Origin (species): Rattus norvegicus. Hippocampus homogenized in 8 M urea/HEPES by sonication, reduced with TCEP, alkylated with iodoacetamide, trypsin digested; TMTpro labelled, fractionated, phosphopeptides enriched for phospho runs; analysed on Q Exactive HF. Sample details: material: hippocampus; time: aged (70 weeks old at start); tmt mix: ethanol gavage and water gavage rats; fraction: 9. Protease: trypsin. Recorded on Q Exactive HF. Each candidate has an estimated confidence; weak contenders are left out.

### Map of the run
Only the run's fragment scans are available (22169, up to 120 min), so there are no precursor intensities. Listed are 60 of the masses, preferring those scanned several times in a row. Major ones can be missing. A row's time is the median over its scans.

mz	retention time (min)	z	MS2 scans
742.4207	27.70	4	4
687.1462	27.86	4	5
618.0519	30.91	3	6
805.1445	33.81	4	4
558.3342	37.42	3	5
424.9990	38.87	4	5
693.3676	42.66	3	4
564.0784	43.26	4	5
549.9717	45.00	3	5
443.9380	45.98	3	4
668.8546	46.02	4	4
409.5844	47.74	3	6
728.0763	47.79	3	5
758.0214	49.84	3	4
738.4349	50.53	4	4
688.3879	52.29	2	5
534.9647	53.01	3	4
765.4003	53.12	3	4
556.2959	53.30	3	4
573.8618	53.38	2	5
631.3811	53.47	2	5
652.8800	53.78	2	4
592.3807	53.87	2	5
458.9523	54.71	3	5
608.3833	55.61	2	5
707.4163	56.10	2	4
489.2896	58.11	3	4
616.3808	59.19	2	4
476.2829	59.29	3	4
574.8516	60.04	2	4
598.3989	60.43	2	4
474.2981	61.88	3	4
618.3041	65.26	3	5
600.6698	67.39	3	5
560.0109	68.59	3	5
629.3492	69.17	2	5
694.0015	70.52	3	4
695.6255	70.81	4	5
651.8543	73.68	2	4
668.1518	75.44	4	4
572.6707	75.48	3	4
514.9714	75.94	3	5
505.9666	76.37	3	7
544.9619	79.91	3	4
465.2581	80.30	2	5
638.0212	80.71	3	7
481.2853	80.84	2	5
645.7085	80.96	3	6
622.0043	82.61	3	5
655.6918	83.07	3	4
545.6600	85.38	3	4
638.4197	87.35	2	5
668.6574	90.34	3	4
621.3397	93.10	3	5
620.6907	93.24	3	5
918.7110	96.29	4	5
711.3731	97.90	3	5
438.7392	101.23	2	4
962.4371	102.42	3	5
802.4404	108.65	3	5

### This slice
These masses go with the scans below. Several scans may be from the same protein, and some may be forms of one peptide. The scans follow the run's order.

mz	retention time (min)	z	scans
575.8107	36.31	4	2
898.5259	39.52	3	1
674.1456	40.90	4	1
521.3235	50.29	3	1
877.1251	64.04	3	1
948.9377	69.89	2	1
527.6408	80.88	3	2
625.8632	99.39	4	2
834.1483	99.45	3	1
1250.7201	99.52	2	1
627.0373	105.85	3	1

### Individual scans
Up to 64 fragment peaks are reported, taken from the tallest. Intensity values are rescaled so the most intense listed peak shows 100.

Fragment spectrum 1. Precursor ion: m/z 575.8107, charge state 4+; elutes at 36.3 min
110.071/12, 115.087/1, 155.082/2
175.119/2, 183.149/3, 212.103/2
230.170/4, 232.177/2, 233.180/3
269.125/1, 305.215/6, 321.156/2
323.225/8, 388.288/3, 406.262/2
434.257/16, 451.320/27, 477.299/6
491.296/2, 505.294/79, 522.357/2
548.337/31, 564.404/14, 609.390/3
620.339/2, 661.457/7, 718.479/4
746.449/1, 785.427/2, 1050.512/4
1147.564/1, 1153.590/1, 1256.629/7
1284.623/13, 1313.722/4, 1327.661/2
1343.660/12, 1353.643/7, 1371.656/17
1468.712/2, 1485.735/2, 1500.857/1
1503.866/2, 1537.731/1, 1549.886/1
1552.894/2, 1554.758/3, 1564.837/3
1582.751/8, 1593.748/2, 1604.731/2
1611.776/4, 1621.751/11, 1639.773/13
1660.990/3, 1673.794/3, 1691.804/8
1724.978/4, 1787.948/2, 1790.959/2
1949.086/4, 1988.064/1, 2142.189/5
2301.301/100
Peaks accounted for:
m/z 110.071: imm(H)
m/z 269.125: PNG internal
m/z 305.215: cleaved tag
m/z 451.320: y1
m/z 491.296: b1
m/z 564.404: y2
m/z 620.339: b2
m/z 661.457: y3
m/z 718.479: y4
m/z 1050.512: b5
m/z 1147.564: b6
m/z 1256.629: a7
m/z 1284.623: b7
m/z 1343.660: a8
m/z 1353.643: b8-H2O
m/z 1371.656: b8
m/z 1468.712: b9
m/z 1554.758: a10
m/z 1582.751: b10
m/z 1611.776: a11
m/z 1621.751: b11-H2O
m/z 1639.773: b11
Best candidate: [+304.2071]-WEC[+57.0215]NRPHSPNGPLK[+304.2071]
Probability correct: 0.99

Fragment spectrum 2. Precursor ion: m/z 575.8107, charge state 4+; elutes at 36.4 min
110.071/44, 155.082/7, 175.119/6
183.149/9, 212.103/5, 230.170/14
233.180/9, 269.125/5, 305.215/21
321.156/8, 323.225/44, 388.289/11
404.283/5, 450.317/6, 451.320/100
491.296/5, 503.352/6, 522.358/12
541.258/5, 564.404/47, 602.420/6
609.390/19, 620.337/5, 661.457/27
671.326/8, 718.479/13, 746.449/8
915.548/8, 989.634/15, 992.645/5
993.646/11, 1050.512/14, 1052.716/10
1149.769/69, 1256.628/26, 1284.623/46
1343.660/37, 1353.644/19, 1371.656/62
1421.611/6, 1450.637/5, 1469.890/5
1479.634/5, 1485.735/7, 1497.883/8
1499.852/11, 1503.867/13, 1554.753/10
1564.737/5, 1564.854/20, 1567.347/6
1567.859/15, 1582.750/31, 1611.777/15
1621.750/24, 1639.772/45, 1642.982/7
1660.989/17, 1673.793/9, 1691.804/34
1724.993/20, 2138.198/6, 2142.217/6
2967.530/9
Same precursor as scan 1 and at about the same time. Shared peaks include scan 1's b7, b8, b10, b11, y1, y2, y3 and y4.
Peaks accounted for:
m/z 110.071: imm(H)
m/z 155.082: GP internal
m/z 212.103: PN internal
m/z 269.125: PNG internal
m/z 305.215: cleaved tag
m/z 451.320: y1
m/z 491.296: b1
m/z 564.404: y2
m/z 620.337: b2
m/z 661.457: y3
m/z 718.479: y4
m/z 1050.512: b5
m/z 1256.628: a7
m/z 1284.623: b7
m/z 1343.660: a8
m/z 1353.644: b8-H2O
m/z 1371.656: b8
m/z 1554.753: a10
m/z 1564.737: b10-H2O
m/z 1582.750: b10
m/z 1611.777: a11
m/z 1621.750: b11-H2O
m/z 1639.772: b11
Best candidate: [+304.2071]-WEC[+57.0215]NRPHSPNGPLK[+304.2071]
Probability correct: 0.99

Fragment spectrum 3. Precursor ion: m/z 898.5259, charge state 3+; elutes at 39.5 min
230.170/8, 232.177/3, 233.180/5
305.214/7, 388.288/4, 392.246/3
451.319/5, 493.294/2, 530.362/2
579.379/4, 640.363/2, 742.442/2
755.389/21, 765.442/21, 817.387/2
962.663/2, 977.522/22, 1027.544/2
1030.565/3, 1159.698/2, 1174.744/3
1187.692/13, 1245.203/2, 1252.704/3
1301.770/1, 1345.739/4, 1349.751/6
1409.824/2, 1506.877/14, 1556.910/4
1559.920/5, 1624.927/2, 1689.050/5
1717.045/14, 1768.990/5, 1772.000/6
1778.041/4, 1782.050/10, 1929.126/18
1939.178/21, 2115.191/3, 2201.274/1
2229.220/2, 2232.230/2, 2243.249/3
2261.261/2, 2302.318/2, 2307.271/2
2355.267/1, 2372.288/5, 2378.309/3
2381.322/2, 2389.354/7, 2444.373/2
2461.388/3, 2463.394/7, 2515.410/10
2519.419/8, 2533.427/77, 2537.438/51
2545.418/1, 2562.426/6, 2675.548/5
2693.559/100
Peaks accounted for:
m/z 305.214: cleaved tag
m/z 392.246: b1
m/z 451.319: y1
m/z 493.294: b2
m/z 579.379: y2
m/z 640.363: b3
m/z 742.442: PK[+304.2071]PD internal
m/z 755.389: b4
m/z 765.442: y4
m/z 962.663: K[+304.2071]PK[+304.2071] internal
m/z 977.522: y6
m/z 1159.698: a5
m/z 1187.692: b5
m/z 1409.824: y7
m/z 1506.877: y8
m/z 1689.050: a7
m/z 1717.045: b7
m/z 1929.126: b9
m/z 1939.178: y9
m/z 2115.191: b11
m/z 2201.274: y11
m/z 2243.249: b12
m/z 2302.318: y12
m/z 2693.559: p
Best candidate: [+304.2071]-STFDK[+304.2071]PK[+304.2071]PDGEQK[+304.2071]
Probability correct: 0.99

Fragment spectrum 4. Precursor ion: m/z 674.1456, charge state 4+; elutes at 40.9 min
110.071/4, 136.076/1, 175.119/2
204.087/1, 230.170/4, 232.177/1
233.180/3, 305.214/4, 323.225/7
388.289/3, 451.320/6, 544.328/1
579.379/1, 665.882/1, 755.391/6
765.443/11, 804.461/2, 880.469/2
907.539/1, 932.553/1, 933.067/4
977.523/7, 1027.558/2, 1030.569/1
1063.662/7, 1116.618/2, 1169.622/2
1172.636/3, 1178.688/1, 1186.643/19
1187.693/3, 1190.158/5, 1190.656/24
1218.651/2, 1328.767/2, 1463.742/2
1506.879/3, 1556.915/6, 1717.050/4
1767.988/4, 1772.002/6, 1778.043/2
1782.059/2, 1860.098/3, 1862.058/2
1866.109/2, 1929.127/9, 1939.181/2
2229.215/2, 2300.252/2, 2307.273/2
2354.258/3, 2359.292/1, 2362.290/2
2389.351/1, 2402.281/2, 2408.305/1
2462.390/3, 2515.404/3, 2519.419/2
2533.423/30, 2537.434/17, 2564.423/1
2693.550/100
The same neutral mass as scan 3, at another charge. Shared peaks include scan 3's b7, b9, y1, y2, y4, y6, y8 and y9.
Peaks accounted for:
m/z 305.214: cleaved tag
m/z 451.320: y1
m/z 579.379: y2
m/z 755.391: b4
m/z 765.443: y4
m/z 880.469: y5
m/z 977.523: y6
m/z 1187.693: b5
m/z 1506.879: y8
m/z 1717.050: b7
m/z 1929.127: b9
m/z 1939.181: y9
m/z 2693.550: p
Best candidate: [+304.2071]-STFDK[+304.2071]PK[+304.2071]PDGEQK[+304.2071]
Probability correct: 0.90

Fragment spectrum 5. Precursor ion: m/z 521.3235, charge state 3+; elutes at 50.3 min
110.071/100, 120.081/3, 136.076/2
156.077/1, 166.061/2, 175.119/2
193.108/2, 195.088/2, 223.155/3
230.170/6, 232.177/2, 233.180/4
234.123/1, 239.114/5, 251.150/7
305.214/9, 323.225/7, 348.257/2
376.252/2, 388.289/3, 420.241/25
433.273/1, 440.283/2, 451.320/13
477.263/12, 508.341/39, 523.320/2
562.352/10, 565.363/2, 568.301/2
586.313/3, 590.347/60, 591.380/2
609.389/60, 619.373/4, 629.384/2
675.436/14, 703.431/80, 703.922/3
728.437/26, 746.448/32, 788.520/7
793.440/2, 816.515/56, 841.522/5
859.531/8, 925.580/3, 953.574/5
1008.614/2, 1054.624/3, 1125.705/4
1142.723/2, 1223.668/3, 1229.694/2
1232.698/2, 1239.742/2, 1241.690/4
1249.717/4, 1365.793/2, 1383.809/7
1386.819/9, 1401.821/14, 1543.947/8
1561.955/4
Peaks accounted for:
m/z 110.071: imm(H)
m/z 223.155: LH-CO internal
m/z 239.114: HT internal
m/z 251.150: LH internal
m/z 305.214: cleaved tag
m/z 420.241: b1
m/z 451.320: y1
m/z 477.263: b2
m/z 508.341: y2
m/z 562.352: a3
m/z 590.347: b3
m/z 591.380: y3-H2O
m/z 609.389: y3
m/z 675.436: a4
m/z 703.431: b4
m/z 728.437: y4-H2O
m/z 746.448: y4
m/z 788.520: a5
m/z 816.515: b5
m/z 841.522: y5-H2O
m/z 859.531: y5
m/z 925.580: a6
m/z 953.574: b6
m/z 1054.624: b7
m/z 1125.705: y8-NH3
m/z 1142.723: y8
m/z 1561.955: p
Best candidate: [+304.2071]-N[+0.9840]GLILHTGK[+304.2071]
Probability correct: 0.99

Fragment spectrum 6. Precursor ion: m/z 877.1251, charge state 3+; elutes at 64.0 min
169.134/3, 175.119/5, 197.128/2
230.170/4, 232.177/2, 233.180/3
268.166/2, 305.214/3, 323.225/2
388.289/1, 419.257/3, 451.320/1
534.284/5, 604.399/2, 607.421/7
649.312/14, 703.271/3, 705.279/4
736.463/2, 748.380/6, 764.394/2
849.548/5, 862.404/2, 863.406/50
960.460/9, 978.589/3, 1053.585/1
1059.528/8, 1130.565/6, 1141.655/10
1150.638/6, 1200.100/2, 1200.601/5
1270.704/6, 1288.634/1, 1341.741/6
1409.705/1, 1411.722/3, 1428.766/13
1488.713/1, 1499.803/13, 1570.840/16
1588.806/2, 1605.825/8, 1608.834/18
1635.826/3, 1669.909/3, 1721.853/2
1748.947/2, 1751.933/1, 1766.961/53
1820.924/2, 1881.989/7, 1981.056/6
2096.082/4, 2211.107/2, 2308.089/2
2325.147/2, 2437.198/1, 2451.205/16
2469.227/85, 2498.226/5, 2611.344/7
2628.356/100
Peaks accounted for:
m/z 169.134: PV-CO internal
m/z 175.119: y1
m/z 197.128: PV internal
m/z 268.166: PVA internal
m/z 305.214: cleaved tag
m/z 419.257: b1
m/z 534.284: b2
m/z 607.421: y2
m/z 649.312: b3
m/z 736.463: y3
m/z 748.380: b4
m/z 849.548: y4
m/z 863.406: b5
m/z 960.460: b6
m/z 978.589: y5
m/z 1059.528: b7
m/z 1130.565: b8
m/z 1141.655: y6
m/z 1270.704: y7
m/z 1288.634: b10
m/z 1341.741: y8
m/z 1428.766: y9
m/z 1488.713: b12
m/z 1499.803: y10
m/z 1570.840: y11
m/z 1669.909: y12
m/z 1748.947: y13-H2O
m/z 1766.961: y13
m/z 1881.989: y14
m/z 1981.056: y15
m/z 2096.082: y16
m/z 2211.107: y17
Best candidate: [+304.2071]-NDDVDPVAASAEYELEK[+304.2071]R
Probability correct: 0.99

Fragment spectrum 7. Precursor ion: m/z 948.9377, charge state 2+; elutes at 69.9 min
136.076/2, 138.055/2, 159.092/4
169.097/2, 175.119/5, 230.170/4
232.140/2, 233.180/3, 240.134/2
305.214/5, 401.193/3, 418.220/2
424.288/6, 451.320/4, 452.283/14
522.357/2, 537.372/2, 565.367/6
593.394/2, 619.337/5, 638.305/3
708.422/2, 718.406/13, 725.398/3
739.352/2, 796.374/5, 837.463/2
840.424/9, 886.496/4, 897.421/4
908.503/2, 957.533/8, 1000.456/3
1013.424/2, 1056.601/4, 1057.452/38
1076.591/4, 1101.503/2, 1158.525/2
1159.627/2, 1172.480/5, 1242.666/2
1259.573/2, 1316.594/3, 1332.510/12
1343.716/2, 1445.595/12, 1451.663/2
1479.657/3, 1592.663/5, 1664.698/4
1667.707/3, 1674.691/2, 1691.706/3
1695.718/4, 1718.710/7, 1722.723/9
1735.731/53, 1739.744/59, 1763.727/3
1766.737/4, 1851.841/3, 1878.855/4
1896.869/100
Peaks accounted for:
m/z 136.076: imm(Y)
m/z 159.092: imm(W)
m/z 175.119: y1
m/z 232.140: y2
m/z 305.214: cleaved tag
m/z 401.193: y3-NH3
m/z 418.220: y3
m/z 424.288: a1
m/z 452.283: b1
m/z 537.372: a2
m/z 565.367: b2
m/z 638.305: y5
m/z 725.398: b3
m/z 739.352: y6
m/z 796.374: y7
m/z 840.424: b4
m/z 897.421: y8
m/z 1000.456: b5
m/z 1057.452: y9
m/z 1101.503: b6
m/z 1158.525: b7
m/z 1172.480: y10
m/z 1259.573: b8
m/z 1316.594: b9
m/z 1332.510: y11
m/z 1445.595: y12
m/z 1451.663: a10
m/z 1479.657: b10
m/z 1896.869: p
Best candidate: [+304.2071]-FIC[+57.0215]DC[+57.0215]TGTGYWGR
Probability correct: 0.99

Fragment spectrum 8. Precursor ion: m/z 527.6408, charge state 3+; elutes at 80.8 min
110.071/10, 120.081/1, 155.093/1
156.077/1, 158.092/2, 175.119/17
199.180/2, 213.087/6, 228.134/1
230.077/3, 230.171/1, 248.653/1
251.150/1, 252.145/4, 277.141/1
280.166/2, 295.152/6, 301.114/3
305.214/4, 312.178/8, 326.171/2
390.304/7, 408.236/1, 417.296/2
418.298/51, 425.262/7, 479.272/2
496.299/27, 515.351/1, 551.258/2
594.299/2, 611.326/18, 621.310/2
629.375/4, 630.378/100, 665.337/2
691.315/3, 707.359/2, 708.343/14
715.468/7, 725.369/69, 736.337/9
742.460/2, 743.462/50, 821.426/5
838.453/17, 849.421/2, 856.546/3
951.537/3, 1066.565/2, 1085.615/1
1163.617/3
Peaks accounted for:
m/z 110.071: imm(H)
m/z 158.092: y1-NH3
m/z 175.119: y1
m/z 213.087: PD internal
m/z 228.134: IN internal
m/z 230.077: ND internal
m/z 248.653: y4(2+)
m/z 251.150: LH internal
m/z 295.152: y2-NH3
m/z 301.114: NDA internal
m/z 305.214: cleaved tag
m/z 312.178: y2
m/z 326.171: PDL internal
m/z 390.304: a1
m/z 408.236: y3-NH3
m/z 418.298: b1
m/z 425.262: y3
m/z 479.272: y4-NH3
m/z 496.299: y4
m/z 515.351: b2
m/z 594.299: y5-NH3
m/z 611.326: y5
m/z 630.378: b3
m/z 707.359: y6-H2O
m/z 708.343: y6-NH3
m/z 715.468: a4
m/z 725.369: y6
m/z 743.462: b4
m/z 821.426: y7-NH3
m/z 838.453: y7
m/z 856.546: b5
m/z 951.537: y8
m/z 1066.565: y9
m/z 1085.615: b7
m/z 1163.617: y10
Best candidate: [+304.2071]-LPDLINDALHR
Probability correct: 0.99

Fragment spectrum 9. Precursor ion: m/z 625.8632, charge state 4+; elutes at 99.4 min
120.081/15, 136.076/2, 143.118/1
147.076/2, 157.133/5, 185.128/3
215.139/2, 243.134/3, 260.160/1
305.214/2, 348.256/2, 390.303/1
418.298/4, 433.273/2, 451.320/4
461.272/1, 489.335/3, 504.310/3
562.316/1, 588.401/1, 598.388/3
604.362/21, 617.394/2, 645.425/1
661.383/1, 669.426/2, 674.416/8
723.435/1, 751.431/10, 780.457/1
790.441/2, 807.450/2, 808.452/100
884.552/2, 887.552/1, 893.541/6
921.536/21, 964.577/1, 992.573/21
Peaks accounted for:
m/z 120.081: imm(F)
m/z 136.076: imm(Y)
m/z 305.214: cleaved tag
m/z 433.273: b1
m/z 451.320: y1
m/z 504.310: b2
m/z 598.388: y2
m/z 617.394: b3
m/z 669.426: y3
m/z 674.416: b4
m/z 780.457: y4-NH3
m/z 884.552: b6
Best candidate: [+304.2071]-QALGPLVTELYDVQAFK[+304.2071]
Probability correct: 0.99

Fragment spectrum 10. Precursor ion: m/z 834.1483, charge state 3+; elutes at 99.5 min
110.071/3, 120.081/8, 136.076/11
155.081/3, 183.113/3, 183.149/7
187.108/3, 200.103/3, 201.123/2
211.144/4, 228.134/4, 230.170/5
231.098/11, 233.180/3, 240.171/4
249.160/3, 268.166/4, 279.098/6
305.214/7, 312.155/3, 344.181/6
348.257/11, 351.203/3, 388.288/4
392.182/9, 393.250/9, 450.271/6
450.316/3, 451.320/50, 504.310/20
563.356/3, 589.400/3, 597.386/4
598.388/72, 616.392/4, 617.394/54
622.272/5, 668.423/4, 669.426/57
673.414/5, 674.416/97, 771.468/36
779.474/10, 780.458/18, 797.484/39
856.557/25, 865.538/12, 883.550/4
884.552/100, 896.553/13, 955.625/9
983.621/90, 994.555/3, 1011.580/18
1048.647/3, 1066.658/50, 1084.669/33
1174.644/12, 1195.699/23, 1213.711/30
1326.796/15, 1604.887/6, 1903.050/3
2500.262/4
Same neutral mass as scan 9, in a different charge state and at about the same time. The peaks in common include that scan's b2, b3, b4, b6, y1, y2 and y3.
Peaks accounted for:
m/z 120.081: imm(F)
m/z 136.076: imm(Y)
m/z 155.081: GP internal
m/z 183.113: VT-H2O internal
m/z 183.149: PL-CO internal
m/z 200.103: QA internal
m/z 201.123: VT internal
m/z 211.144: PL internal
m/z 228.134: VQ internal
m/z 231.098: TE internal
m/z 268.166: LGP internal
m/z 279.098: YD internal
m/z 305.214: cleaved tag
m/z 344.181: TEL internal
m/z 392.182: LYD internal
m/z 451.320: y1
m/z 504.310: b2
m/z 589.400: a3
m/z 598.388: y2
m/z 617.394: b3
m/z 669.426: y3
m/z 674.416: b4
m/z 771.468: b5
m/z 779.474: y4-H2O
m/z 780.458: y4-NH3
m/z 797.484: y4
m/z 856.557: a6
m/z 884.552: b6
m/z 896.553: y5
m/z 955.625: a7
m/z 983.621: b7
m/z 994.555: y6-NH3
m/z 1011.580: y6
m/z 1066.658: b8-H2O
m/z 1084.669: b8
m/z 1174.644: y7
m/z 1195.699: b9-H2O
m/z 1213.711: b9
m/z 1326.796: b10
m/z 1604.887: b12
m/z 1903.050: b15
Best candidate: [+304.2071]-QALGPLVTELYDVQAFK[+304.2071]
Probability correct: 0.99

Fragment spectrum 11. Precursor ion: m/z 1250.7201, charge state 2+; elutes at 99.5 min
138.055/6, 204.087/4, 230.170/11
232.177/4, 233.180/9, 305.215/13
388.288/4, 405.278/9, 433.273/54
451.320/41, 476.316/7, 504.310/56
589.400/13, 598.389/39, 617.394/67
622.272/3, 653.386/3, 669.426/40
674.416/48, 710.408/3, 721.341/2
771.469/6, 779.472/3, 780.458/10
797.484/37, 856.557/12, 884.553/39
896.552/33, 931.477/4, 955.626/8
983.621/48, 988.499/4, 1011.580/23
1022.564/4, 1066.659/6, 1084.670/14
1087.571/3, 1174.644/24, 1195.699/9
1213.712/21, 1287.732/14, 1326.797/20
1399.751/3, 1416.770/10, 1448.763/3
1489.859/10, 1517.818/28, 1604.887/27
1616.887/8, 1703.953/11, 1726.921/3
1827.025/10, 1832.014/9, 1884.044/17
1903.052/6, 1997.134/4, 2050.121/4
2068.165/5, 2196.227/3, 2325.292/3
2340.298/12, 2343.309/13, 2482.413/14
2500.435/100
The same neutral mass as scan 9, in a different charge state and at about the same time. The peaks in common include scan 9's b1, b2, b3, b4, b6, y1, y2 and y3.
Peaks accounted for:
m/z 305.215: cleaved tag
m/z 405.278: a1
m/z 433.273: b1
m/z 451.320: y1
m/z 476.316: a2
m/z 504.310: b2
m/z 589.400: a3
m/z 598.389: y2
m/z 617.394: b3
m/z 653.386: PLVTEL internal
m/z 669.426: y3
m/z 674.416: b4
m/z 771.469: b5
m/z 779.472: y4-H2O
m/z 780.458: y4-NH3
m/z 797.484: y4
m/z 856.557: a6
m/z 884.553: b6
m/z 896.552: y5
m/z 955.626: a7
m/z 983.621: b7
m/z 1011.580: y6
m/z 1066.659: b8-H2O
m/z 1084.670: b8
m/z 1174.644: y7
m/z 1195.699: b9-H2O
m/z 1213.712: b9
m/z 1287.732: y8
m/z 1326.797: b10
m/z 1399.751: y9-NH3
m/z 1416.770: y9
m/z 1489.859: b11
m/z 1517.818: y10
m/z 1604.887: b12
m/z 1616.887: y11
m/z 1703.953: b13
m/z 1827.025: y13
m/z 1832.014: b14
m/z 1884.044: y14
m/z 1903.052: b15
m/z 1997.134: y15
m/z 2050.121: b16
m/z 2068.165: y16
m/z 2500.435: p
Best candidate: [+304.2071]-QALGPLVTELYDVQAFK[+304.2071]
Probability correct: 0.99

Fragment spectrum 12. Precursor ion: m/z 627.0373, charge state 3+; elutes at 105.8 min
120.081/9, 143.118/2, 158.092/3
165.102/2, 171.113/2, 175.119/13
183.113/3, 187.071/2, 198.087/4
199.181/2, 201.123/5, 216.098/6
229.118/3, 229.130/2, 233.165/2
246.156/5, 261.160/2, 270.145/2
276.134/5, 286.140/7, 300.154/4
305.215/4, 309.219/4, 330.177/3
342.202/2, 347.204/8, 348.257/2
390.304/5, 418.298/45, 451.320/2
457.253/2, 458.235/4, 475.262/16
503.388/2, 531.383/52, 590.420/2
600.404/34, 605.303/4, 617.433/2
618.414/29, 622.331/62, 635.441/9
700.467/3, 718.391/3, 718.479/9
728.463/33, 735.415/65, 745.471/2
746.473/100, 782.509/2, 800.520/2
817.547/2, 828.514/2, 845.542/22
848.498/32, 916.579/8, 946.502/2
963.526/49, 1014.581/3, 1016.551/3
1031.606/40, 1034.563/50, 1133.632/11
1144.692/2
Peaks accounted for:
m/z 120.081: imm(F)
m/z 143.118: VA-CO internal
m/z 158.092: y1-NH3
m/z 165.102: y3-H2O(2+)
m/z 171.113: VA internal
m/z 175.119: y1
m/z 183.113: LS-H2O internal
m/z 187.071: AD internal
m/z 198.087: SQ-H2O internal
m/z 201.123: LS internal
m/z 216.098: SQ internal
m/z 229.118: DI internal
m/z 229.130: y2-NH3
m/z 233.165: LF-CO internal
m/z 246.156: y2
m/z 261.160: LF internal
m/z 276.134: FQ internal
m/z 286.140: VAD internal
m/z 300.154: ADI internal
m/z 305.215: cleaved tag
m/z 330.177: y3-NH3
m/z 342.202: DIL internal
m/z 347.204: y3
m/z 390.304: a1
m/z 418.298: b1
m/z 457.253: y4-H2O
m/z 458.235: y4-NH3
m/z 475.262: y4
m/z 503.388: a2
m/z 531.383: b2
m/z 590.420: a3
m/z 600.404: b3-H2O
m/z 605.303: y5-NH3
m/z 618.414: b3
m/z 622.331: y5
m/z 718.391: y6-NH3
m/z 718.479: a4
m/z 728.463: b4-H2O
m/z 735.415: y6
m/z 746.473: b4
m/z 817.547: a5
m/z 828.514: b5-NH3
m/z 845.542: b5
m/z 848.498: y7
m/z 916.579: b6
m/z 946.502: y8-NH3
m/z 963.526: y8
m/z 1014.581: b7-NH3
m/z 1016.551: y9-H2O
m/z 1031.606: b7
m/z 1034.563: y9
m/z 1133.632: y10
m/z 1144.692: b8
Best candidate: [+304.2071]-LLSQVADILFQTAR
Probability correct: 0.99

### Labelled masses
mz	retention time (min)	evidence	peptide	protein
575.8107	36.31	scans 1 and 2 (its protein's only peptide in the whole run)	[+304.2071]-WEC[+57.0215]NRPHSPNGPLK[+304.2071]	Efna5 (rests on one peptide)
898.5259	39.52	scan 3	[+304.2071]-STFDK[+304.2071]PK[+304.2071]PDGEQK[+304.2071]	Ppp1r9a
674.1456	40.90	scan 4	[+304.2071]-STFDK[+304.2071]PK[+304.2071]PDGEQK[+304.2071]	Ppp1r9a
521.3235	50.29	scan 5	[+304.2071]-N[+0.9840]GLILHTGK[+304.2071]	Nrxn3
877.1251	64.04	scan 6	[+304.2071]-NDDVDPVAASAEYELEK[+304.2071]R	Ppp1r9a
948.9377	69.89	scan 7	[+304.2071]-FIC[+57.0215]DC[+57.0215]TGTGYWGR	Nrxn3
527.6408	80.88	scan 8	[+304.2071]-LPDLINDALHR	Nrxn3
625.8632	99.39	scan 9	[+304.2071]-QALGPLVTELYDVQAFK[+304.2071]	Umps
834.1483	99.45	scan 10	[+304.2071]-QALGPLVTELYDVQAFK[+304.2071]	Umps
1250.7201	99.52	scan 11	[+304.2071]-QALGPLVTELYDVQAFK[+304.2071]	Umps
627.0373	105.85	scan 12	[+304.2071]-LLSQVADILFQTAR	Umps

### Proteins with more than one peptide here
- Scans 3, 4 and 6: 2 peptides of Neurabin-1 (Ppp1r9a, O35867). These scans cover residues 32-44 and 480-497 of its 1095 residues.
- Scans 5, 7 and 8: 3 peptides of Neurexin-3 (Nrxn3, Q07310). These scans cover residues 297-305, 669-681 and 1032-1042 of its 1578 residues.
- Scans 9, 10, 11 and 12: 2 peptides of Uridine 5'-monophosphate synthase (Umps, A0ABK0M2N2). These scans cover residues 6-22 and 49-62 of its 494 residues.